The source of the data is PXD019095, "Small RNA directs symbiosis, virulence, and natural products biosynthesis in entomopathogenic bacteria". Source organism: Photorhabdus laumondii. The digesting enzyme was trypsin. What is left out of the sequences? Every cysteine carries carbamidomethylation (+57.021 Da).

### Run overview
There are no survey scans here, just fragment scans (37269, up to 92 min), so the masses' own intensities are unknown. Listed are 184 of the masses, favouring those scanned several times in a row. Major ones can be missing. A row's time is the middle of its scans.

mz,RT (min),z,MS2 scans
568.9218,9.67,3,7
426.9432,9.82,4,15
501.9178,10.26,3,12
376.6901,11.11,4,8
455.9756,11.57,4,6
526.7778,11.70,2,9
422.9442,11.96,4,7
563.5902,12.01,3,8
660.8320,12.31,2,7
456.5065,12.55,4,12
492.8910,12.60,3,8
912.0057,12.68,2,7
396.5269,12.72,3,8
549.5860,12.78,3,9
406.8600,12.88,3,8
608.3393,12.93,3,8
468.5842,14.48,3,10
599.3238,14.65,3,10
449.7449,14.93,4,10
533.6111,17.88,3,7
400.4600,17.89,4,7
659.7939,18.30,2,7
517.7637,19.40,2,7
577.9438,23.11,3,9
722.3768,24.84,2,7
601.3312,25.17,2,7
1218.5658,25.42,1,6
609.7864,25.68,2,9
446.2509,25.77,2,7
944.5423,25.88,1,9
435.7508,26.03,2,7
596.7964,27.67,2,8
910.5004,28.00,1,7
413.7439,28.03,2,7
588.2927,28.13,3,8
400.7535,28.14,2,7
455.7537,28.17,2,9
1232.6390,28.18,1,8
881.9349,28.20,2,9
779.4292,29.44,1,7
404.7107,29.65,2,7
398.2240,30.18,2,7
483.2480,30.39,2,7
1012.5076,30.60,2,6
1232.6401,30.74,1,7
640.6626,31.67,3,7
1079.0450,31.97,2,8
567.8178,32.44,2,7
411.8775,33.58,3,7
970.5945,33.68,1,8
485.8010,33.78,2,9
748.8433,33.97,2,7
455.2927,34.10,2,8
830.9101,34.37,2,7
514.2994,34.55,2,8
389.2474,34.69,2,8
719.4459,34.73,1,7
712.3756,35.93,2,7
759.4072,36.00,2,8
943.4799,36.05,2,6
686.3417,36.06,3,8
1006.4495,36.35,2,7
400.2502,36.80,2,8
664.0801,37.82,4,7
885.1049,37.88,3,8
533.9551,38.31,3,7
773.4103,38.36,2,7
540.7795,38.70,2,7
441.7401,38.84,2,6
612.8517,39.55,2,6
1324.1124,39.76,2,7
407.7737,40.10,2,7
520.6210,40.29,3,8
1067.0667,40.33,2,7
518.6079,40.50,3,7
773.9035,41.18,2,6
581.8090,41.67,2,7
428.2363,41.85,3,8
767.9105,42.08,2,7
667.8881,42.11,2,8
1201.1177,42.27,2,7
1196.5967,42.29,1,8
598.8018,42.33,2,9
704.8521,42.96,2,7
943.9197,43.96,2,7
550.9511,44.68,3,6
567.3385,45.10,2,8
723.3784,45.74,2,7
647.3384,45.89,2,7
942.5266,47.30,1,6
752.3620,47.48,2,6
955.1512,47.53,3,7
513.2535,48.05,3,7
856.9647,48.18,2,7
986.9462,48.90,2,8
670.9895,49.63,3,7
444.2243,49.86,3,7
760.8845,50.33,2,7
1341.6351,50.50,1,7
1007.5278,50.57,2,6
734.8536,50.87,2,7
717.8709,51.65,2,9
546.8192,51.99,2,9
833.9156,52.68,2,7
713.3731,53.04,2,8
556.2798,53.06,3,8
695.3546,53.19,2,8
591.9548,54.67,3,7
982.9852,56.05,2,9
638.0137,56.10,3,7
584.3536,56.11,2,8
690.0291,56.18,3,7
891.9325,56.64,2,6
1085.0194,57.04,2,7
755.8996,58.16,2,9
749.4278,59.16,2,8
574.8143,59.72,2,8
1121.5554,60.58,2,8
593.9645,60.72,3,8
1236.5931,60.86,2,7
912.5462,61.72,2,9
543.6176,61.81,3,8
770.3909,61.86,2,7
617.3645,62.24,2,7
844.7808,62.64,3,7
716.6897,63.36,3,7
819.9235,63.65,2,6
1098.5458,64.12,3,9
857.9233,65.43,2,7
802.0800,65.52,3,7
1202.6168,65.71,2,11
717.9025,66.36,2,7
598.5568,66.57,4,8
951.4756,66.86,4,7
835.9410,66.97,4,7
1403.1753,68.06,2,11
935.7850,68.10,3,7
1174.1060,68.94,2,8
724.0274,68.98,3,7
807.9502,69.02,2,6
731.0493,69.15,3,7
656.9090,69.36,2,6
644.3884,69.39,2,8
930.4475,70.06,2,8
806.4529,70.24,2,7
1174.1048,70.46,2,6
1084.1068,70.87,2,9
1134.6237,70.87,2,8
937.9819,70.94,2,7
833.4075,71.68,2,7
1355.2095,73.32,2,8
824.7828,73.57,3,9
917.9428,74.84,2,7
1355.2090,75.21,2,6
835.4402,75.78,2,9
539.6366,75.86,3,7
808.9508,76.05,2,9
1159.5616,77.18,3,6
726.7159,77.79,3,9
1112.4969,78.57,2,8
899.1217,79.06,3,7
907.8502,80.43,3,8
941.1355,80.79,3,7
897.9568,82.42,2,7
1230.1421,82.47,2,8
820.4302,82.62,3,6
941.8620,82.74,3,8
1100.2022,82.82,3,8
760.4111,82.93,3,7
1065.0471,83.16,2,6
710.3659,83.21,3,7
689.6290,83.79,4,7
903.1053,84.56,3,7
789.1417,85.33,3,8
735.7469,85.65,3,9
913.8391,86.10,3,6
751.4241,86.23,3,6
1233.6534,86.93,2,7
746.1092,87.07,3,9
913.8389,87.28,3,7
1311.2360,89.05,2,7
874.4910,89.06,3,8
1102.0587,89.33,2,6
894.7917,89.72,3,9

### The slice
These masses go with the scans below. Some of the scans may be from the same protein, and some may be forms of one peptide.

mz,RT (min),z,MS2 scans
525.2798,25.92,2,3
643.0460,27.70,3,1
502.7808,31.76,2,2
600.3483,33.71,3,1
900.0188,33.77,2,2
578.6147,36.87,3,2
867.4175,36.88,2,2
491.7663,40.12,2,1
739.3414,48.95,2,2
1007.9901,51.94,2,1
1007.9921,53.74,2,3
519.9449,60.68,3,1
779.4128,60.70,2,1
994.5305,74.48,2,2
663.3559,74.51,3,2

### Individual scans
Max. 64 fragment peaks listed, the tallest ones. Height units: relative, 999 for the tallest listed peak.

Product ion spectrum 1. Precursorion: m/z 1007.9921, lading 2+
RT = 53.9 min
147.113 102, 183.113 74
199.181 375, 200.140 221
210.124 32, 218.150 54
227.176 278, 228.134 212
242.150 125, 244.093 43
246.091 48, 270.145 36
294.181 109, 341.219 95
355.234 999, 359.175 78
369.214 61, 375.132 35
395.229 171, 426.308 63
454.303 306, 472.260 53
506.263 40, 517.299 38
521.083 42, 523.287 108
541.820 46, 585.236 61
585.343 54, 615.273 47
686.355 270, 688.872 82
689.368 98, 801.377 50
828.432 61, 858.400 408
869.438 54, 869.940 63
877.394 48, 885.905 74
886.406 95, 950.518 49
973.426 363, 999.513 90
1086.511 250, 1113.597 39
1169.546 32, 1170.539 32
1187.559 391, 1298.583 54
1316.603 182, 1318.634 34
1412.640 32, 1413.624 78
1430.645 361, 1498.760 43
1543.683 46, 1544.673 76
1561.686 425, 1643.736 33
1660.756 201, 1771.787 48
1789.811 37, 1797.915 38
Explained peaks:
147.113,y1
294.181,y2
395.229,y3
523.287,y4
686.355,y5
801.377,y6
858.400,y7
973.426,y8
1086.511,y9
1187.559,y10
1316.603,y11
1430.645,y12
1561.686,y13
1660.756,y14
227.176,b2
355.234,b3
454.303,b4
585.343,b5
828.432,b7
506.263,y4-NH3
1169.546,y10-H2O
1170.539,y10-NH3
1298.583,y11-H2O
1412.640,y12-H2O
1413.624,y12-NH3
1543.683,y13-H2O
1643.736,y14-NH3
1771.787,y15-NH3
885.905,y15-H2O²⁺
199.181,a2
426.308,a4
200.140,internal QV-CO
228.134,internal QV
242.150,internal IQ
244.093,internal NE
246.091,internal MN
341.219,internal IQV
359.175,internal QVM
375.132,internal MNE
472.260,internal IQVM
886.406,y15-H2O²⁺ isotope
1544.673,y13-H2O isotope
Possible sequences: {"LIQVMNETLDGDYQTFK": "secure, 99%"}
From: Pyruvate dehydrogenase E1 component (aceE, A0A6L9JKQ6)

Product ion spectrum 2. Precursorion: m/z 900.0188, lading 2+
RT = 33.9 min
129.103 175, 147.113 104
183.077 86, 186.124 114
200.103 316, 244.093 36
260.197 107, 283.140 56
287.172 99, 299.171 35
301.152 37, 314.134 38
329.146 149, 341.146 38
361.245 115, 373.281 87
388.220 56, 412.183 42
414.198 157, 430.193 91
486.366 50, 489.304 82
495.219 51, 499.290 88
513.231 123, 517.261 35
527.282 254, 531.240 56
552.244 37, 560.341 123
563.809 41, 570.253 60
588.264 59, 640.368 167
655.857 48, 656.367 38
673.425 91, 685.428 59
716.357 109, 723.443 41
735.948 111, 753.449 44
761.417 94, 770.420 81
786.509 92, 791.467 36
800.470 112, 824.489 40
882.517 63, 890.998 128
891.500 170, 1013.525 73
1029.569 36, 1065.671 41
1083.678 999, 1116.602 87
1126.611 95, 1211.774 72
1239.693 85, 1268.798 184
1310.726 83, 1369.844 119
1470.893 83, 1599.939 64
Explained peaks:
147.113,y1
260.197,y2
361.245,y3
489.304,y4
560.341,y5
673.425,y6
786.509,y7
1083.678,y10
1211.774,y11
1268.798,y12
1369.844,y13
685.428,y13²⁺
1470.893,y14
735.948,y14²⁺
1599.939,y15
800.470,y15²⁺
200.103,b2
329.146,b3
430.193,b4
531.240,b5
588.264,b6
716.357,b7
1013.525,b10
1126.611,b11
563.809,b11²⁺
1239.693,b12
1310.726,b13
770.420,b15²⁺
129.103,y1-H2O
1065.671,y10-H2O
791.467,y15-H2O²⁺
183.077,b2-NH3
412.183,b4-H2O
513.231,b5-H2O
570.253,b6-H2O
761.417,b15-H2O²⁺
301.152,a3
891.500,p-NH3²⁺
186.124,internal GK
287.172,internal TGK
388.220,internal TTGK
Possible sequences: {"AQETTGKPTVILAQTIK": "secure, 99%"}
From: Pyruvate dehydrogenase E1 component (aceE, A0A6L9JKQ6)

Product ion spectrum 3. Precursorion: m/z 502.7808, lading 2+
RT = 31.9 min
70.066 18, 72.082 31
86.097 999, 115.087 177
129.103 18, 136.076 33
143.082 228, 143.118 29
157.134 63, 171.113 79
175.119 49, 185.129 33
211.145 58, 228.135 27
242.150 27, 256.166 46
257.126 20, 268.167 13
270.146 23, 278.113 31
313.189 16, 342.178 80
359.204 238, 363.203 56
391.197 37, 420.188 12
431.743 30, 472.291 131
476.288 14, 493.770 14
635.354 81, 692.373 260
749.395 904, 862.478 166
Explained peaks:
175.119,y1
359.204,y3
472.291,y4
635.354,y5
692.373,y6
749.395,y7
862.478,y8
431.743,y8²⁺
143.082,b2
256.166,b3
313.189,b4
342.178,y3-NH3
115.087,a2
493.770,p-H2O²⁺
143.118,internal LG-CO
157.134,internal AL-CO
171.113,internal LG
185.129,internal AL
211.145,internal LP
228.135,internal LGG
242.150,internal ALG
278.113,internal GGY
391.197,internal LGGY
70.066,imm P
86.097,imm L/I
136.076,imm Y
Possible sequences: {"AALGGYLPSR": "secure, 99%"}
From: Pyruvate dehydrogenase E1 component (aceE, A0A6L9JKQ6)

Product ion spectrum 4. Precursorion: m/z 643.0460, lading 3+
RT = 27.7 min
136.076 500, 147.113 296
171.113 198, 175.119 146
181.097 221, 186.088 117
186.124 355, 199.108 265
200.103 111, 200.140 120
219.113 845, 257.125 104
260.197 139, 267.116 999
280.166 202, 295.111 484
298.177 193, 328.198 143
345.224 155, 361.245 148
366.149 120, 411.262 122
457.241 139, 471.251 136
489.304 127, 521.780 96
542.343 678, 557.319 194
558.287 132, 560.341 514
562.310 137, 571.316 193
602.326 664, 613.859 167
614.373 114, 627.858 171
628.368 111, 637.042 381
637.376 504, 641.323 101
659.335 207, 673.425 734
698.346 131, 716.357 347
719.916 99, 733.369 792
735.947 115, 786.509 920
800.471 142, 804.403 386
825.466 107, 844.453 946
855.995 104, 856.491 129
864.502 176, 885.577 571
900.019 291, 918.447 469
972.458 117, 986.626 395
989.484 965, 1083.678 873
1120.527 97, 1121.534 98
Against scan 2, this peptide measures about 128.09 Da heavier. Recurring here: that scan's y3, y4, y5, y6, y7, y10, y14²⁺ and y15²⁺. Moved by the same mass: that scan's b2 to 328.198 (b3 here), b3 to 457.241 (b4 here), b4 to 558.287 (b5 here), b5 to 659.335 (b6 here), b6 to 716.357 (b7 here).
Explained peaks:
147.113,y1
260.197,y2
361.245,y3
489.304,y4
560.341,y5
673.425,y6
786.509,y7
885.577,y8
986.626,y9
1083.678,y10
542.343,y10²⁺
735.947,y14²⁺
800.471,y15²⁺
864.502,y16²⁺
900.019,y17²⁺
200.140,b2
328.198,b3
457.241,b4
558.287,b5
659.335,b6
716.357,b7
844.453,b8
471.251,b9²⁺
521.780,b10²⁺
571.316,b11²⁺
627.858,b12²⁺
719.916,b14²⁺
641.323,b6-H2O
698.346,b7-H2O
562.310,b11-H2O²⁺
825.466,b16-H2O²⁺
637.042,p-H2O³⁺
637.376,p-NH3³⁺
171.113,internal PT-CO
181.097,internal PT-H2O
186.124,internal GK
199.108,internal PT
200.103,internal AQ
280.166,internal PTV-H2O
298.177,internal PTV
411.262,internal PTVI
628.368,b12²⁺ isotope
Possible sequences: {"KAQETTGKPTVILAQTIK": "secure, 99%"}
From: Pyruvate dehydrogenase E1 component (aceE, A0A6L9JKQ6)
Apparently also in the isolation window: YMANAMGAEGIR/2 at m/z 642.30, with y1 175.119, b2 295.111, y3 345.224, b3 366.149, y6 602.326, y7 733.369, y8 804.403, y9 918.447, y10 989.484, y11 1120.527

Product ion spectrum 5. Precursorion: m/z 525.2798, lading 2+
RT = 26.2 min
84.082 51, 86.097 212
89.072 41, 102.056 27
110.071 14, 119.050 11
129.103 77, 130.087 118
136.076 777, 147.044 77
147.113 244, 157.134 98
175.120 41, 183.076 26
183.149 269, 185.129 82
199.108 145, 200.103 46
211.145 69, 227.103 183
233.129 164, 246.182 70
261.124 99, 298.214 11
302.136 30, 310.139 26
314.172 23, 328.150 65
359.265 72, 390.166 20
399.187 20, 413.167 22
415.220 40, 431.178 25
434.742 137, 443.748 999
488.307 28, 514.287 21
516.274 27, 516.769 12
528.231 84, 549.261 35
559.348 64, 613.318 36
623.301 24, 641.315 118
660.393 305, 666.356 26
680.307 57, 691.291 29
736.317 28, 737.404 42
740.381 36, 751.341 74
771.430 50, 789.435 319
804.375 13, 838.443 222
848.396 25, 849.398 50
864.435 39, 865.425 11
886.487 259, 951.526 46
Explained peaks:
147.113,y1
246.182,y2
359.265,y3
488.307,y4
559.348,y5
660.393,y6
789.435,y7
886.487,y8
443.748,y8²⁺
261.124,b2
390.166,b3
691.291,b6
804.375,b7
129.103,y1-H2O
130.087,y1-NH3
771.430,y7-H2O
434.742,y8-H2O²⁺
233.129,a2
516.274,p-H2O²⁺
516.769,p-NH3²⁺
199.108,internal PE-CO
227.103,internal PE
302.136,internal ETA
310.139,internal PET-H2O
314.172,internal AEL
328.150,internal PET
399.187,internal PETA
415.220,internal TAEL
431.178,internal ETAE
528.231,internal PETAE
641.315,internal PETAEL
84.082,imm K-NH3
86.097,imm L/I
102.056,imm E
136.076,imm Y
Possible sequences: {"YPETAELVK": "secure, 99%"}
From: Pyruvate dehydrogenase E1 component (aceE, A0A6L9JKQ6)
Apparently also in the isolation window: AIIAMTESGR/2 at m/z 524.78, with y1 175.120, b2 185.129, b3 298.214, y5 549.261, y6 680.307, y7 751.341, y8 864.435

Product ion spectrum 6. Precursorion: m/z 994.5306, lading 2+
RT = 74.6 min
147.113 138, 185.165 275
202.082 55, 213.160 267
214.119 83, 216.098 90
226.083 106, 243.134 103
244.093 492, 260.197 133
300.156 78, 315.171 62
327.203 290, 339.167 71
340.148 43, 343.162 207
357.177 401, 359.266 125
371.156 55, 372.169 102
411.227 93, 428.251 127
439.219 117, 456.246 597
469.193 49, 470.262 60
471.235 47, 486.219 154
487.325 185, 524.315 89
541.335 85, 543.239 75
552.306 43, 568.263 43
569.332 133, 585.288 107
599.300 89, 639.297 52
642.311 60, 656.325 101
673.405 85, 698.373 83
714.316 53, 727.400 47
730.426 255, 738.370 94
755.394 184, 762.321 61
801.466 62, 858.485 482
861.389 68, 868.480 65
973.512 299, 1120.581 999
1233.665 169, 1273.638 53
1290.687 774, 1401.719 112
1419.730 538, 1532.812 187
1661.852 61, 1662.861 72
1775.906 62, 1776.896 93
Explained peaks:
147.113,y1
260.197,y2
359.266,y3
487.325,y4
673.405,y5
730.426,y6
801.466,y7
858.485,y8
973.512,y9
1120.581,y10
1233.665,y11
1290.687,y12
1419.730,y13
1532.812,y14
1661.852,y15
1775.906,y16
213.160,b2
327.203,b3
456.246,b4
569.332,b5
698.373,b6
755.394,b7
868.480,b8
1401.719,y13-H2O
439.219,b4-NH3
552.306,b5-NH3
738.370,b7-NH3
185.165,a2
428.251,a4
541.335,a5
727.400,a7
214.119,internal VN
216.098,internal NE-CO
226.083,internal NE-H2O
243.134,internal EL
244.093,internal NE
300.156,internal LEG
339.167,internal NEL-H2O
343.162,internal VNE
357.177,internal NEL
372.169,internal GWQ
471.235,internal GWQV
486.219,internal NELE
1662.861,y15 isotope
1776.896,y16 isotope
Possible sequences: {"IVNELEGIFDGAGWQVIK": "secure, 99%"}
From: Pyruvate dehydrogenase E1 component (aceE, A0A6L9JKQ6)

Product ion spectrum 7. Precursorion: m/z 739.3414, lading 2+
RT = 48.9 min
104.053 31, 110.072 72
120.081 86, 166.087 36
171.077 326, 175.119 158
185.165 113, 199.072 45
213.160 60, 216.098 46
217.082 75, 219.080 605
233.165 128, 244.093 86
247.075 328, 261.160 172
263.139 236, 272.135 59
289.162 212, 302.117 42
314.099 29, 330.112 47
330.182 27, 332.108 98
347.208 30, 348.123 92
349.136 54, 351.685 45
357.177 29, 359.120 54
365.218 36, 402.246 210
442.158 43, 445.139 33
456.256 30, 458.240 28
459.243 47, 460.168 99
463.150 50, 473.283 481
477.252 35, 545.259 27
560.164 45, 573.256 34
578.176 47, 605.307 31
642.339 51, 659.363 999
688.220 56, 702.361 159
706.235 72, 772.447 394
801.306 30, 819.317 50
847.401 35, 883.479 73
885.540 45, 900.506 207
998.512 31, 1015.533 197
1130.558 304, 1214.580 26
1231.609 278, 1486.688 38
Explained peaks:
175.119,y1
289.162,y2
402.246,y3
473.283,y4
659.363,y5
772.447,y6
900.506,y7
1015.533,y8
1130.558,y9
1231.609,y10
247.075,b2
348.123,b3
463.150,b4
578.176,b5
706.235,b6
819.317,b7
272.135,y2-NH3
456.256,y4-NH3
642.339,y5-NH3
883.479,y7-NH3
998.512,y8-NH3
1214.580,y10-NH3
330.112,b3-H2O
445.139,b4-H2O
560.164,b5-H2O
688.220,b6-H2O
801.306,b7-H2O
219.080,a2
199.072,internal TD-H2O
216.098,internal DQ-CO
217.082,internal TD
244.093,internal DQ
314.099,internal TDD-H2O
332.108,internal TDD
357.177,internal DQI
359.120,internal DDQ
460.168,internal TDDQ
104.053,imm M
Possible sequences: {"DMTDDQIWALNR": "secure, 99%"}
From: Pyruvate dehydrogenase E1 component (aceE, A0A6L9JKQ6)

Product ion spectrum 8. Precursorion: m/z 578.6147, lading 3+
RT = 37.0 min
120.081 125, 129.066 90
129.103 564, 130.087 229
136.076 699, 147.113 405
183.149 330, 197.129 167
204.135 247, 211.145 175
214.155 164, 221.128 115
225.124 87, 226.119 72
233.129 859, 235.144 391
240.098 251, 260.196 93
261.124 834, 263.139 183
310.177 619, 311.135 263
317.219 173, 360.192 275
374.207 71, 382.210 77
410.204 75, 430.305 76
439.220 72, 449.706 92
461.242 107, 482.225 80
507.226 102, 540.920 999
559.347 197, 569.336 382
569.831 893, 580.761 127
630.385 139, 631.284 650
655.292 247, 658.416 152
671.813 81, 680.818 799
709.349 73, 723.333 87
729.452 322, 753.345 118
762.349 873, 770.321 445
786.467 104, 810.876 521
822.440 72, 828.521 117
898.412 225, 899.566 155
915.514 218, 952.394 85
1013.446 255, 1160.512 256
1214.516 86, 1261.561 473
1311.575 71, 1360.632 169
Explained peaks:
147.113,y1
310.177,y2
439.220,y3
655.292,y5
770.321,y6
898.412,y7
1013.446,y8
507.226,y8²⁺
1160.512,y9
580.761,y9²⁺
1261.561,y10
631.284,y10²⁺
1360.632,y11
680.818,y11²⁺
762.349,y12²⁺
810.876,y13²⁺
540.920,y13³⁺
211.145,b2
374.207,b3
129.103,y1-H2O
130.087,y1-NH3
671.813,y11-H2O²⁺
753.345,y12-H2O²⁺
183.149,a2
233.129,internal PY-CO
235.144,internal YV-CO
261.124,internal PY
263.139,internal YV
360.192,internal PYV
461.242,internal PYVT
723.333,internal PYVTFD
120.081,imm F
136.076,imm Y
Possible sequences: {"LPYVTFDKDSEEYK": "secure, 99%"}
From: Pyruvate dehydrogenase E1 component (aceE, A0A6L9JKQ6)
Apparently also in the isolation window: QLEQVEILGK/2 at m/z 578.83, with y2 204.135, y3 317.219, y4 430.305, y5 559.347, y6 658.416, y7 786.467, y8 915.514

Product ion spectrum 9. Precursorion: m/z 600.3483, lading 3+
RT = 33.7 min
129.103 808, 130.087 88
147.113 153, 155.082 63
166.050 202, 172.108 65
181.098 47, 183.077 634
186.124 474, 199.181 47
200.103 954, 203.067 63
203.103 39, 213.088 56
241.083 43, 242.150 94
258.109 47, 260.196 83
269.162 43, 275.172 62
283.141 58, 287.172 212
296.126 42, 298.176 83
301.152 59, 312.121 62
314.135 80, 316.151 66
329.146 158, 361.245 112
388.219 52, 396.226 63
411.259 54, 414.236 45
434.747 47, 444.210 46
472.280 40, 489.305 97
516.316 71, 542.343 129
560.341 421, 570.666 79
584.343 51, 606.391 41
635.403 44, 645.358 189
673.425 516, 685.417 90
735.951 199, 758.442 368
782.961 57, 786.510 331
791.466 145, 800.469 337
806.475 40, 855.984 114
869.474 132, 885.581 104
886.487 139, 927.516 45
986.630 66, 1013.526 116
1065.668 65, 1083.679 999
The same neutral mass as scan 2, at another charge and at about the same time. Recurring here: scan 2's y3, y4, y5, y6, y7, y10, y14²⁺ and y15²⁺.
Explained peaks:
147.113,y1
260.196,y2
361.245,y3
489.305,y4
560.341,y5
673.425,y6
786.510,y7
885.581,y8
986.630,y9
1083.679,y10
542.343,y10²⁺
606.391,y11²⁺
735.951,y14²⁺
800.469,y15²⁺
200.103,b2
329.146,b3
1013.526,b10
129.103,y1-H2O
130.087,y1-NH3
472.280,y4-NH3
1065.668,y10-H2O
791.466,y15-H2O²⁺
855.984,y16-NH3²⁺
183.077,b2-NH3
312.121,b3-NH3
172.108,a2
301.152,a3
186.124,internal GK
203.103,internal TT
258.109,internal QE
269.162,internal TGK-H2O
287.172,internal TGK
298.176,internal PTV
388.219,internal TTGK
411.259,internal PTVI
414.236,internal LAQT
Possible sequences: {"AQETTGKPTVILAQTIK": "secure, 99%"}
From: Pyruvate dehydrogenase E1 component (aceE, A0A6L9JKQ6)
Apparently also in the isolation window: SDLQLELQGAK/2 at m/z 601.33, with b2 203.067, y3 275.172, b3 316.151, b4 444.210, y5 516.316, y6 645.358, y7 758.442

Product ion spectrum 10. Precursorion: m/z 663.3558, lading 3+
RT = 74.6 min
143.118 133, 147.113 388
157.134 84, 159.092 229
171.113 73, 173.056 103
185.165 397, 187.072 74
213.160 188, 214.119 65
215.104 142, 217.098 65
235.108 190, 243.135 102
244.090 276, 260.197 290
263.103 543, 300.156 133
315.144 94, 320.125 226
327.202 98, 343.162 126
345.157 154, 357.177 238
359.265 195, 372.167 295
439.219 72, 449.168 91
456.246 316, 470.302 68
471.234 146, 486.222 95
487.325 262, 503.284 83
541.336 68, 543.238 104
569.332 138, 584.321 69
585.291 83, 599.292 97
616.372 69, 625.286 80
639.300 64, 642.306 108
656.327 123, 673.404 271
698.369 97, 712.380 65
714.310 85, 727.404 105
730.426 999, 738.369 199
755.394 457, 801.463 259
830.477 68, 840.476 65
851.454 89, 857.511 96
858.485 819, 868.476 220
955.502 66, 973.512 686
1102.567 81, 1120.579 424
Same neutral mass as scan 6, at another charge and at about the same time. Shared peaks include that scan's y3, y4, y5, y6, y7, y8, y9 and y10.
Explained peaks:
147.113,y1
260.197,y2
359.265,y3
487.325,y4
673.404,y5
730.426,y6
801.463,y7
858.485,y8
973.512,y9
1120.579,y10
213.160,b2
327.202,b3
456.246,b4
569.332,b5
698.369,b6
755.394,b7
868.476,b8
470.302,y4-NH3
955.502,y9-H2O
1102.567,y10-H2O
439.219,b4-NH3
738.369,b7-NH3
851.454,b8-NH3
185.165,a2
541.336,a5
727.404,a7
840.476,a8
143.118,internal GI-CO
171.113,internal GI
173.056,internal DG
187.072,internal EG
214.119,internal VN
235.108,internal FD-CO
243.135,internal EL
244.090,internal NE
263.103,internal FD
300.156,internal LEG
315.144,internal WQ
320.125,internal FDG
343.162,internal VNE
357.177,internal NEL
372.167,internal GWQ
471.234,internal GWQV
486.222,internal NELE
159.092,imm W
Possible sequences: {"IVNELEGIFDGAGWQVIK": "secure, 99%"}
From: Pyruvate dehydrogenase E1 component (aceE, A0A6L9JKQ6)

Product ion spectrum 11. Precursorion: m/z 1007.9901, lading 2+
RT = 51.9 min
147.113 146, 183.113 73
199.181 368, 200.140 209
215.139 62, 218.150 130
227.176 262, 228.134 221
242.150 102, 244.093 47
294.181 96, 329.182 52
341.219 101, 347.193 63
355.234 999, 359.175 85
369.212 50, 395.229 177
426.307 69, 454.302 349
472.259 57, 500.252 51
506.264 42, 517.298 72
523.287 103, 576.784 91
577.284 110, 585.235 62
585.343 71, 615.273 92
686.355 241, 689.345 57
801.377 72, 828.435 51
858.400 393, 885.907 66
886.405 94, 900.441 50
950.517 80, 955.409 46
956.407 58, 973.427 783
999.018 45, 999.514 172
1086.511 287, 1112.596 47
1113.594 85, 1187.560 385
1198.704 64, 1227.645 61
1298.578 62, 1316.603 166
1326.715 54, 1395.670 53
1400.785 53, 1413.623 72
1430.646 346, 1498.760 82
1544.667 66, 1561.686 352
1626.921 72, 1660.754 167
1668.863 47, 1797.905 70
The same precursor as scan 1, but 2 min earlier. Recurring here: that scan's y7, y8, y9, y10, y11, y12, y13 and y14.
Explained peaks:
147.113,y1
294.181,y2
395.229,y3
523.287,y4
686.355,y5
801.377,y6
858.400,y7
973.427,y8
1086.511,y9
1187.560,y10
1316.603,y11
1430.646,y12
1561.686,y13
1660.754,y14
227.176,b2
355.234,b3
454.302,b4
585.343,b5
828.435,b7
506.264,y4-NH3
955.409,y8-H2O
956.407,y8-NH3
1413.623,y12-NH3
1544.667,y13-NH3
885.907,y15-H2O²⁺
886.405,y15-NH3²⁺
199.181,a2
426.307,a4
200.140,internal QV-CO
215.139,internal TL
228.134,internal QV
242.150,internal IQ
244.093,internal NE
341.219,internal IQV
359.175,internal QVM
472.259,internal IQVM
Possible sequences: {"LIQVMNETLDGDYQTFK": "secure, 99%"}
From: Pyruvate dehydrogenase E1 component (aceE, A0A6L9JKQ6)
Apparently also in the isolation window: DRVEDATLVLNVGDAVEAK/2 at m/z 1007.53, with y2 218.150, y3 347.193, b4 500.252, y5 517.298, b5 615.273, y7 689.345, b8 900.441, b9 999.514, b10 1112.596

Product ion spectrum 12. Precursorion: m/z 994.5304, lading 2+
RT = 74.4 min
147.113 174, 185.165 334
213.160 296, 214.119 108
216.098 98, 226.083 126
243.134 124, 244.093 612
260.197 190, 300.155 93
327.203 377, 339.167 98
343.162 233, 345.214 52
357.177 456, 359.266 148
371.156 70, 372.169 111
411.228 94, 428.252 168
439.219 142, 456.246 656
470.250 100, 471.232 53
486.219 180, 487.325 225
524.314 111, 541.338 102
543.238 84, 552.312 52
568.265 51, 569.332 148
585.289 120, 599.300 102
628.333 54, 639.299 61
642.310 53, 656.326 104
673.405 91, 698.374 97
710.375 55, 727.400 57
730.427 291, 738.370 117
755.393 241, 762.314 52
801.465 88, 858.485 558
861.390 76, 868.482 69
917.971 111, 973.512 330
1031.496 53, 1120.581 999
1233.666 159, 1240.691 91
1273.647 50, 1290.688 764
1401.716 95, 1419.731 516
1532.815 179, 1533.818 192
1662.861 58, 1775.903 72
Same precursor as scan 6 and at about the same time. The peaks in common include scan 6's y8, y9, y10, y11, y12, y13, y14 and y16.
Explained peaks:
147.113,y1
260.197,y2
359.266,y3
487.325,y4
673.405,y5
730.427,y6
801.465,y7
858.485,y8
973.512,y9
1120.581,y10
1233.666,y11
1290.688,y12
1419.731,y13
710.375,y13²⁺
1532.815,y14
1775.903,y16
213.160,b2
327.203,b3
456.246,b4
569.332,b5
698.374,b6
755.393,b7
868.482,b8
1401.716,y13-H2O
439.219,b4-NH3
738.370,b7-NH3
185.165,a2
428.252,a4
541.338,a5
727.400,a7
214.119,internal VN
216.098,internal NE-CO
226.083,internal NE-H2O
243.134,internal EL
244.093,internal NE
300.155,internal LEG
339.167,internal NEL-H2O
343.162,internal VNE
357.177,internal NEL
372.169,internal GWQ
471.232,internal GWQV
486.219,internal NELE
1533.818,y14 isotope
Possible sequences: {"IVNELEGIFDGAGWQVIK": "secure, 99%"}
From: Pyruvate dehydrogenase E1 component (aceE, A0A6L9JKQ6)

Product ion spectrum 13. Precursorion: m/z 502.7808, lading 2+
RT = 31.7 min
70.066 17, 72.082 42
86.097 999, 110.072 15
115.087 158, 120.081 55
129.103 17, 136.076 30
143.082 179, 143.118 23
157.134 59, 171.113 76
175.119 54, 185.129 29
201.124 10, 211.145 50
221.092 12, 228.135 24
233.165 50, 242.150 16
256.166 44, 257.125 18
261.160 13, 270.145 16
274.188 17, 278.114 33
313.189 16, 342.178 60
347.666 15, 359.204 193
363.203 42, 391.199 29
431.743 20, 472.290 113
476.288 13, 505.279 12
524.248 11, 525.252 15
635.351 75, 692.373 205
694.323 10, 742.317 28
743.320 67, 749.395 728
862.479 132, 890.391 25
The same precursor as scan 3 and at about the same time. Shared peaks include that scan's y1, y3, y4, y5, y6, y7, y8 and y8²⁺.
Explained peaks:
175.119,y1
359.204,y3
472.290,y4
635.351,y5
692.373,y6
749.395,y7
862.479,y8
431.743,y8²⁺
143.082,b2
256.166,b3
313.189,b4
342.178,y3-NH3
115.087,a2
143.118,internal LG-CO
157.134,internal AL-CO
171.113,internal LG
185.129,internal AL
211.145,internal LP
221.092,internal GY
228.135,internal LGG
242.150,internal ALG
278.114,internal GGY
391.199,internal LGGY
70.066,imm P
86.097,imm L/I
136.076,imm Y
Possible sequences: {"AALGGYLPSR": "secure, 99%"}
From: Pyruvate dehydrogenase E1 component (aceE, A0A6L9JKQ6)

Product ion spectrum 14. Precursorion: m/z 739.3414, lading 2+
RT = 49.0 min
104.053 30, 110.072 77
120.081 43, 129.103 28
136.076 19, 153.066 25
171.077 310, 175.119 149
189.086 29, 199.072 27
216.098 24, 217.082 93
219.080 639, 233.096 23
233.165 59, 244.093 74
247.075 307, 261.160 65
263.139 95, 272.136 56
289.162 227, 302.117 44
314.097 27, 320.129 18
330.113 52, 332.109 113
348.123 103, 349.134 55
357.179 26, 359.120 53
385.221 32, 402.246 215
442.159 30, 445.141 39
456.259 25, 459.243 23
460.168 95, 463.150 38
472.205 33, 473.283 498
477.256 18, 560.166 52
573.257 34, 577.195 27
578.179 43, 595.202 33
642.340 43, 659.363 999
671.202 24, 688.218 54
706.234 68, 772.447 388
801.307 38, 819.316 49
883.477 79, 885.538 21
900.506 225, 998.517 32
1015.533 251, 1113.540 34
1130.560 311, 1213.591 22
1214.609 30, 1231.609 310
Same precursor as scan 7 and at about the same time. The peaks in common include that scan's y3, y4, y5, y6, y7, y8, y9 and y10.
Explained peaks:
175.119,y1
289.162,y2
402.246,y3
473.283,y4
659.363,y5
772.447,y6
900.506,y7
1015.533,y8
1130.560,y9
1231.609,y10
247.075,b2
348.123,b3
463.150,b4
578.179,b5
706.234,b6
819.316,b7
272.136,y2-NH3
385.221,y3-NH3
456.259,y4-NH3
642.340,y5-NH3
883.477,y7-NH3
1113.540,y9-NH3
1213.591,y10-H2O
330.113,b3-H2O
445.141,b4-H2O
560.166,b5-H2O
688.218,b6-H2O
801.307,b7-H2O
219.080,a2
320.129,a3
189.086,internal TD-CO
199.072,internal TD-H2O
216.098,internal DQ-CO
217.082,internal TD
233.096,internal MT
244.093,internal DQ
314.097,internal TDD-H2O
332.109,internal TDD
357.179,internal DQI
359.120,internal DDQ
460.168,internal TDDQ
472.205,internal DDQI
104.053,imm M
1214.609,y10-H2O isotope
Possible sequences: {"DMTDDQIWALNR": "secure, 99%"}
From: Pyruvate dehydrogenase E1 component (aceE, A0A6L9JKQ6)

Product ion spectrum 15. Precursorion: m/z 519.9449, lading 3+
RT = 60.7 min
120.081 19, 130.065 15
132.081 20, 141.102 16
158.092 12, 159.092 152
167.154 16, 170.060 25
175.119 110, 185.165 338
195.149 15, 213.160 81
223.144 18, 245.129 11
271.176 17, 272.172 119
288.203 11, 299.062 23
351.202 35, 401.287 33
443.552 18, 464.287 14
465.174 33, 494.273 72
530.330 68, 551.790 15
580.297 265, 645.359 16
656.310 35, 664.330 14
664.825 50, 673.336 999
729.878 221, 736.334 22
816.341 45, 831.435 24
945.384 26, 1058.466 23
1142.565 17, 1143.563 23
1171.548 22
Explained peaks:
175.119,y1
288.203,y2
401.287,y3
530.330,y4
645.359,y5
831.435,y6
494.273,y7²⁺
551.790,y8²⁺
580.297,y9²⁺
673.336,y10²⁺
729.878,y11²⁺
213.160,b2
158.092,y1-NH3
271.176,y2-NH3
1142.565,y9-NH3
664.330,y10-H2O²⁺
664.825,y10-NH3²⁺
195.149,b2-H2O
185.165,a2
159.092,imm W
1143.563,y9-NH3 isotope
Possible sequences: {"VLWGDRWDELLR": "secure, 99%"}
From: Pyruvate dehydrogenase E1 component (aceE, A0A6L9JKQ6)

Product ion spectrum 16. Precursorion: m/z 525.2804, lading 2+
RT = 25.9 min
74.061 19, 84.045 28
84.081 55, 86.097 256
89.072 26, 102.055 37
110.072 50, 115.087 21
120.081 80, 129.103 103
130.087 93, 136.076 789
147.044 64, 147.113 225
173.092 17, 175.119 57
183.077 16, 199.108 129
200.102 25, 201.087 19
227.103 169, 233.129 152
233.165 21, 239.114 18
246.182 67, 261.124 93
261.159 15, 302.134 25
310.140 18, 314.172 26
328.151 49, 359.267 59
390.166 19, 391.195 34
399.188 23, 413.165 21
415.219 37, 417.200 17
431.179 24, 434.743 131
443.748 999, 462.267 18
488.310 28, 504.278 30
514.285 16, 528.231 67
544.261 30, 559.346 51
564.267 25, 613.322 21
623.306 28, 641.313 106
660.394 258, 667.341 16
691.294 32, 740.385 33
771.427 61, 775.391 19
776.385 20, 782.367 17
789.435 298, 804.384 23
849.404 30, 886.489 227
The same precursor as scan 5 and at about the same time. Recurring here: that scan's y2, y3, y4, y5, y6, y7, y8 and y8²⁺.
Explained peaks:
147.113,y1
246.182,y2
359.267,y3
488.310,y4
559.346,y5
660.394,y6
789.435,y7
886.489,y8
443.748,y8²⁺
261.124,b2
390.166,b3
691.294,b6
804.384,b7
129.103,y1-H2O
130.087,y1-NH3
771.427,y7-H2O
434.743,y8-H2O²⁺
233.129,a2
776.385,a7
173.092,internal TA
183.077,internal AE-H2O
199.108,internal PE-CO
201.087,internal AE
227.103,internal PE
302.134,internal ETA
310.140,internal PET-H2O
314.172,internal AEL
328.151,internal PET
399.188,internal PETA
415.219,internal TAEL
431.179,internal ETAE
528.231,internal PETAE
641.313,internal PETAEL
74.061,imm T
84.045,imm E-H2O
84.081,imm K-NH3
86.097,imm L/I
102.055,imm E
136.076,imm Y
Possible sequences: {"YPETAELVK": "secure, 99%"}
From: Pyruvate dehydrogenase E1 component (aceE, A0A6L9JKQ6)

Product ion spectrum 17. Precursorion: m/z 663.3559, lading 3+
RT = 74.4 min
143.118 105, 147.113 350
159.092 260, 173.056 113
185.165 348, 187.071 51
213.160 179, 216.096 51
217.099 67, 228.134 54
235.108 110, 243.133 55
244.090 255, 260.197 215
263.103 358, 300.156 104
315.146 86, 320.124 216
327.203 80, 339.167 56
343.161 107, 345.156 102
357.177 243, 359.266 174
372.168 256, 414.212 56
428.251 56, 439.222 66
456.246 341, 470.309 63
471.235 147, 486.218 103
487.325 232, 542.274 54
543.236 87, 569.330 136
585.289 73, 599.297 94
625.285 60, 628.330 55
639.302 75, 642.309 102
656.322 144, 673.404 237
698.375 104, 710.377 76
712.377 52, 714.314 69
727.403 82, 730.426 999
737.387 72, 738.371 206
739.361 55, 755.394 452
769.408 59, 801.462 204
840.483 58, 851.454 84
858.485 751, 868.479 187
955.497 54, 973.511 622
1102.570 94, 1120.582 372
The same precursor as scan 10 and at about the same time. Recurring here: scan 10's y3, y4, y5, y6, y7, y8, y9 and y10.
Explained peaks:
147.113,y1
260.197,y2
359.266,y3
487.325,y4
673.404,y5
730.426,y6
801.462,y7
858.485,y8
973.511,y9
1120.582,y10
213.160,b2
327.203,b3
456.246,b4
569.330,b5
698.375,b6
755.394,b7
868.479,b8
955.497,y9-H2O
1102.570,y10-H2O
439.222,b4-NH3
737.387,b7-H2O
738.371,b7-NH3
851.454,b8-NH3
185.165,a2
428.251,a4
727.403,a7
840.483,a8
173.056,internal DG
187.071,internal EG
216.096,internal NE-CO
228.134,internal QV
235.108,internal FD-CO
243.133,internal EL
244.090,internal NE
263.103,internal FD
300.156,internal LEG
315.146,internal WQ
320.124,internal FDG
339.167,internal NEL-H2O
343.161,internal VNE
357.177,internal NEL
372.168,internal GWQ
414.212,internal WQV
471.235,internal GWQV
486.218,internal NELE
159.092,imm W
Possible sequences: {"IVNELEGIFDGAGWQVIK": "secure, 99%"}
From: Pyruvate dehydrogenase E1 component (aceE, A0A6L9JKQ6)

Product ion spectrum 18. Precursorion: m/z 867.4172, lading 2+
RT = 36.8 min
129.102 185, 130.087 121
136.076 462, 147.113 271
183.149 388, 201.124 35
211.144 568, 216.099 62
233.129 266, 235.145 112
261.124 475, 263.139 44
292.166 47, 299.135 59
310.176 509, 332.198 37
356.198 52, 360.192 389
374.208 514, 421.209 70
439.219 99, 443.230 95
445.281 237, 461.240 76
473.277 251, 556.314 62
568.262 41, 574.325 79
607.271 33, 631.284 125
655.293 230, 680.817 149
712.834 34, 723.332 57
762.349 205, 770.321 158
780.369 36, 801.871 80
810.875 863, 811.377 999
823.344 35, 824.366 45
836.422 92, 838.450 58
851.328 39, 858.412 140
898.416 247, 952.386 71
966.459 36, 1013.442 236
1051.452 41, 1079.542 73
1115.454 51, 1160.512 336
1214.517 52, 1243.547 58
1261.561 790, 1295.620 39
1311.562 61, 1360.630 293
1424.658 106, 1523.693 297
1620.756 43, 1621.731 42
The same neutral mass as scan 8, at another charge and at about the same time. Shared peaks include scan 8's y8, y9, y10, y10²⁺, y11, y11²⁺, y12²⁺ and y13²⁺.
Explained peaks:
147.113,y1
310.176,y2
439.219,y3
568.262,y4
655.293,y5
770.321,y6
898.416,y7
1013.442,y8
1160.512,y9
1261.561,y10
631.284,y10²⁺
1360.630,y11
680.817,y11²⁺
1523.693,y12
762.349,y12²⁺
1620.756,y13
810.875,y13²⁺
211.144,b2
374.208,b3
473.277,b4
574.325,b5
836.422,b7
1079.542,b9
1295.620,b11
1424.658,b12
712.834,b12²⁺
129.102,y1-H2O
130.087,y1-NH3
292.166,y2-H2O
421.209,y3-H2O
1243.547,y10-H2O
801.871,y13-H2O²⁺
356.198,b3-H2O
556.314,b5-H2O
183.149,a2
445.281,a4
858.412,p-H2O²⁺
201.124,internal VT
233.129,internal PY-CO
235.145,internal YV-CO
261.124,internal PY
263.139,internal YV
360.192,internal PYV
461.240,internal PYVT
723.332,internal PYVTFD
136.076,imm Y
811.377,y13²⁺ isotope
Possible sequences: {"LPYVTFDKDSEEYK": "secure, 99%"}
From: Pyruvate dehydrogenase E1 component (aceE, A0A6L9JKQ6)

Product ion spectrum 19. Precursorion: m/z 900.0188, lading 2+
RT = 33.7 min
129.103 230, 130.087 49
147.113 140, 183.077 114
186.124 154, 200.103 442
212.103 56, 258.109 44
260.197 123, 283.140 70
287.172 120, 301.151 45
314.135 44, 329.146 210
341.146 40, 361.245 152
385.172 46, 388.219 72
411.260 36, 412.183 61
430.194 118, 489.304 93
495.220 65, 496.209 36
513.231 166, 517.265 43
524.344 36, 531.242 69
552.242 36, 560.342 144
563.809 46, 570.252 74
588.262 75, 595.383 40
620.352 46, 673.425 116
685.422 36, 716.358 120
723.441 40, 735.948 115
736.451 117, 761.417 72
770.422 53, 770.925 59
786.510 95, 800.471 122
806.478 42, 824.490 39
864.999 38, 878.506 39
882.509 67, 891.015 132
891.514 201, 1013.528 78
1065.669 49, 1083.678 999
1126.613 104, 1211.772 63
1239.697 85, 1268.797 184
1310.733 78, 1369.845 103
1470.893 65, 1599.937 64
The same precursor as scan 2 and at about the same time. The peaks in common include that scan's y11, y12, y13, y13²⁺, y14, y14²⁺, y15 and y15²⁺.
Explained peaks:
147.113,y1
260.197,y2
361.245,y3
489.304,y4
560.342,y5
673.425,y6
786.510,y7
1083.678,y10
1211.772,y11
1268.797,y12
1369.845,y13
685.422,y13²⁺
1470.893,y14
735.948,y14²⁺
1599.937,y15
800.471,y15²⁺
200.103,b2
329.146,b3
430.194,b4
531.242,b5
588.262,b6
716.358,b7
1013.528,b10
1126.613,b11
563.809,b11²⁺
1239.697,b12
620.352,b12²⁺
1310.733,b13
770.422,b15²⁺
129.103,y1-H2O
130.087,y1-NH3
1065.669,y10-H2O
183.077,b2-NH3
412.183,b4-H2O
513.231,b5-H2O
570.252,b6-H2O
761.417,b15-H2O²⁺
301.151,a3
891.015,p-H2O²⁺
186.124,internal GK
258.109,internal QE
287.172,internal TGK
388.219,internal TTGK
411.260,internal PTVI
524.344,internal PTVIL
595.383,internal PTVILA
736.451,y14²⁺ isotope
770.925,b15²⁺ isotope
891.514,p-H2O²⁺ isotope
Possible sequences: {"AQETTGKPTVILAQTIK": "secure, 99%"}
From: Pyruvate dehydrogenase E1 component (aceE, A0A6L9JKQ6)

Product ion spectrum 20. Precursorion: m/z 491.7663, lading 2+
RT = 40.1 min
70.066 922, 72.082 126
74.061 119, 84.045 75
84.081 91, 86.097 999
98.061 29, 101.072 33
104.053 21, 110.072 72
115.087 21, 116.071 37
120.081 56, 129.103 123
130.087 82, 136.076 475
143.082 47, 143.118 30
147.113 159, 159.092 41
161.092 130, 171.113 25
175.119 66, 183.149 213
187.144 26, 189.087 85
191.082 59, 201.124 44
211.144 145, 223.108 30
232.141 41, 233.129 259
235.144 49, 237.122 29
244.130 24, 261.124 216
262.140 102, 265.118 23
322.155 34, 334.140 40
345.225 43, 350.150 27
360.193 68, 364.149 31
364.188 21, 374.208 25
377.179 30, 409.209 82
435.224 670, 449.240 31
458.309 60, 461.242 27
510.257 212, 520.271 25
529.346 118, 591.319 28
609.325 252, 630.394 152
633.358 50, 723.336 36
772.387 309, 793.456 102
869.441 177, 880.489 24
Compared with scan 18, the neutral mass is about 751.30 Da lighter. Recurring here: scan 18's b2, b3 and y1. Moved by the same mass: that scan's y8 to 262.140 (y2 here), y9 to 409.209 (y3 here), y10 to 510.257 (y4 here), y11 to 609.325 (y5 here), y12 to 772.387 (y6 here).
Explained peaks:
147.113,y1
262.140,y2
409.209,y3
510.257,y4
609.325,y5
772.387,y6
869.441,y7
435.224,y7²⁺
211.144,b2
374.208,b3
129.103,y1-H2O
130.087,y1-NH3
244.130,y2-H2O
591.319,y5-H2O
183.149,a2
201.124,internal VT
233.129,internal PY-CO
261.124,internal PY
360.193,internal PYV
364.149,internal TFD
364.188,internal YVT
461.242,internal PYVT
723.336,internal PYVTFD
70.066,imm P
72.082,imm V
74.061,imm T
84.081,imm K-NH3
86.097,imm L/I
120.081,imm F
136.076,imm Y
Possible sequences: {"LPYVTFDK": "secure, 99%"}
From: Pyruvate dehydrogenase E1 component (aceE, A0A6L9JKQ6)

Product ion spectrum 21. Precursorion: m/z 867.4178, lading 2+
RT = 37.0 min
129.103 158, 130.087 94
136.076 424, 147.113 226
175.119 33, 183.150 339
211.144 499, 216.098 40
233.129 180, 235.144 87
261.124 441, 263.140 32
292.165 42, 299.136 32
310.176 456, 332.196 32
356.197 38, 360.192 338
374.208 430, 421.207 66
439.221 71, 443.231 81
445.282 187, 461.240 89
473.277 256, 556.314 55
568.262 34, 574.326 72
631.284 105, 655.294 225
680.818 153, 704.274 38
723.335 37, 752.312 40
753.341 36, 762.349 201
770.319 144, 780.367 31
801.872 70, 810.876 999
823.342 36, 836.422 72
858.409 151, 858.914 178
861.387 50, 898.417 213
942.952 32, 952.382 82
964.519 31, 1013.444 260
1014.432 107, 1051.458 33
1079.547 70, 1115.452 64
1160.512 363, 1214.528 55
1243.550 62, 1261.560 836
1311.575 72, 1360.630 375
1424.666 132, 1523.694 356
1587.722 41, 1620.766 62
The same precursor as scan 18 and at about the same time. The peaks in common include scan 18's y9, y10, y10²⁺, y11, y11²⁺, y12, y12²⁺ and y13²⁺.
Explained peaks:
147.113,y1
310.176,y2
439.221,y3
568.262,y4
655.294,y5
770.319,y6
898.417,y7
1013.444,y8
1160.512,y9
1261.560,y10
631.284,y10²⁺
1360.630,y11
680.818,y11²⁺
1523.694,y12
762.349,y12²⁺
810.876,y13²⁺
211.144,b2
374.208,b3
473.277,b4
574.326,b5
836.422,b7
964.519,b8
1079.547,b9
1424.666,b12
1587.722,b13
129.103,y1-H2O
130.087,y1-NH3
292.165,y2-H2O
421.207,y3-H2O
752.312,y6-H2O
1243.550,y10-H2O
753.341,y12-H2O²⁺
801.872,y13-H2O²⁺
356.197,b3-H2O
556.314,b5-H2O
183.150,a2
445.282,a4
858.409,p-H2O²⁺
233.129,internal PY-CO
235.144,internal YV-CO
261.124,internal PY
263.140,internal YV
360.192,internal PYV
461.240,internal PYVT
723.335,internal PYVTFD
136.076,imm Y
858.914,p-H2O²⁺ isotope
1014.432,y8 isotope
Possible sequences: {"LPYVTFDKDSEEYK": "secure, 99%"}
From: Pyruvate dehydrogenase E1 component (aceE, A0A6L9JKQ6)

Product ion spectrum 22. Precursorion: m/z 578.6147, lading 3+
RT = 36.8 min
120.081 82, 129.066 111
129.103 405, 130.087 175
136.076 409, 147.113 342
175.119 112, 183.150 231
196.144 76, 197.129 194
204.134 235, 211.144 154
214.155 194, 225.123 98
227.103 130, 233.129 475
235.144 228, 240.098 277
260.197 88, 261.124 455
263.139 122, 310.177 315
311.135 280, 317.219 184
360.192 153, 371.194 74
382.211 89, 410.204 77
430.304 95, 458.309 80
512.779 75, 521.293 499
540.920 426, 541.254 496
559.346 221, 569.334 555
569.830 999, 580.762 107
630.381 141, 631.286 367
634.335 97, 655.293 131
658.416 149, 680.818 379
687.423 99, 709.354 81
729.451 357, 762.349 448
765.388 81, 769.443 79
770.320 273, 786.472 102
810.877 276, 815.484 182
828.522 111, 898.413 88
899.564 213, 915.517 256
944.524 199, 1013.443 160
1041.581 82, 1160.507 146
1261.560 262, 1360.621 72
Same precursor as scan 8 and at about the same time. Recurring here: that scan's y9²⁺, y10, y10²⁺, y11, y11²⁺, y12²⁺, y13²⁺ and y13³⁺.
Explained peaks:
147.113,y1
310.177,y2
655.293,y5
770.320,y6
898.413,y7
1013.443,y8
1160.507,y9
580.762,y9²⁺
1261.560,y10
631.286,y10²⁺
1360.621,y11
680.818,y11²⁺
762.349,y12²⁺
810.877,y13²⁺
540.920,y13³⁺
211.144,b2
129.103,y1-H2O
130.087,y1-NH3
183.150,a2
360.192,internal PYV
120.081,imm F
136.076,imm Y
541.254,y13³⁺ isotope
Possible sequences: {"LPYVTFDKDSEEYK": "secure, 99%"}
From: Pyruvate dehydrogenase E1 component (aceE, A0A6L9JKQ6)
Apparently also in the isolation window: QLEQVEILGK/2 at m/z 578.83, with y2 204.134, y3 317.219, b3 371.194, y4 430.304, y5 559.346, y6 658.416, y7 786.472, y8 915.517

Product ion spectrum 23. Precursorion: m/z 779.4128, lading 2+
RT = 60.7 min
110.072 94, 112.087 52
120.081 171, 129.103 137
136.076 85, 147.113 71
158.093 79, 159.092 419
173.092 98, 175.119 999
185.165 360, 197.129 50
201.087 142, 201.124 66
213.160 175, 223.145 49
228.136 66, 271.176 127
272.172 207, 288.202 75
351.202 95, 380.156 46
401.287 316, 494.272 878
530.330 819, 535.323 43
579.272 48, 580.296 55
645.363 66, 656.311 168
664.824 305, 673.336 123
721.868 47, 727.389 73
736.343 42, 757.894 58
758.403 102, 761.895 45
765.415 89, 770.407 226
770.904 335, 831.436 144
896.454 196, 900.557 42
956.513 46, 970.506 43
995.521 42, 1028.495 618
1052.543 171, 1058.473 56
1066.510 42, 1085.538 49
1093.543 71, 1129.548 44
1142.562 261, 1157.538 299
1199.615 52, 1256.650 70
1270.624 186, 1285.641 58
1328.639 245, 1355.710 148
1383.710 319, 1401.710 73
The same neutral mass as scan 15, in a different charge state and at about the same time. Recurring here: scan 15's y2, y3, y4, y5, y6, y7²⁺, y9²⁺ and y10²⁺.
Explained peaks:
175.119,y1
288.202,y2
401.287,y3
530.330,y4
645.363,y5
831.436,y6
494.272,y7²⁺
580.296,y9²⁺
673.336,y10²⁺
213.160,b2
727.389,b6
1028.495,b8
1157.538,b9
579.272,b9²⁺
1270.624,b10
1383.710,b11
158.093,y1-NH3
271.176,y2-NH3
970.506,y7-NH3
1085.538,y8-NH3
1142.562,y9-NH3
1328.639,y10-NH3
664.824,y10-NH3²⁺
185.165,a2
1129.548,a9
1355.710,a11
770.407,p-H2O²⁺
770.904,p-NH3²⁺
112.087,imm R-NH3
159.092,imm W
Possible sequences: {"VLWGDRWDELLR": "secure, 99%"}
From: Pyruvate dehydrogenase E1 component (aceE, A0A6L9JKQ6)

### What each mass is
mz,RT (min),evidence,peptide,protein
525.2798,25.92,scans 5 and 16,YPETAELVK,aceE
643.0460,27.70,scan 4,KAQETTGKPTVILAQTIK,aceE
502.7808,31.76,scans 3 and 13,AALGGYLPSR,aceE
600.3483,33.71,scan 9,AQETTGKPTVILAQTIK,aceE
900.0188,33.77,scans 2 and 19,AQETTGKPTVILAQTIK,aceE
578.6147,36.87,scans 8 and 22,LPYVTFDKDSEEYK,aceE
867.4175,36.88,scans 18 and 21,LPYVTFDKDSEEYK,aceE
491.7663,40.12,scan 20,LPYVTFDK,aceE
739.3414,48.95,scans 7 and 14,DMTDDQIWALNR,aceE
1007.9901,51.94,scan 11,LIQVMNETLDGDYQTFK,aceE
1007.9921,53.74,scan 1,LIQVMNETLDGDYQTFK,aceE
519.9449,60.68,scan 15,VLWGDRWDELLR,aceE
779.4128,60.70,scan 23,VLWGDRWDELLR,aceE
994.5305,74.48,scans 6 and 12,IVNELEGIFDGAGWQVIK,aceE
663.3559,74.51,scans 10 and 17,IVNELEGIFDGAGWQVIK,aceE

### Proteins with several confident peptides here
- Scans 1, 2, 3, 4, 5, 6, 7, 8, 9, 10, 11, 12, 13, 14, 15, 16, 17, 18, 19, 20, 21, 22 and 23: 10 peptides of Pyruvate dehydrogenase E1 component (aceE, A0A6L9JKQ6). These scans cover residues 275-304, 311-327, 342-362, 376-393, 437-450 and 457-466 of its 887 residues.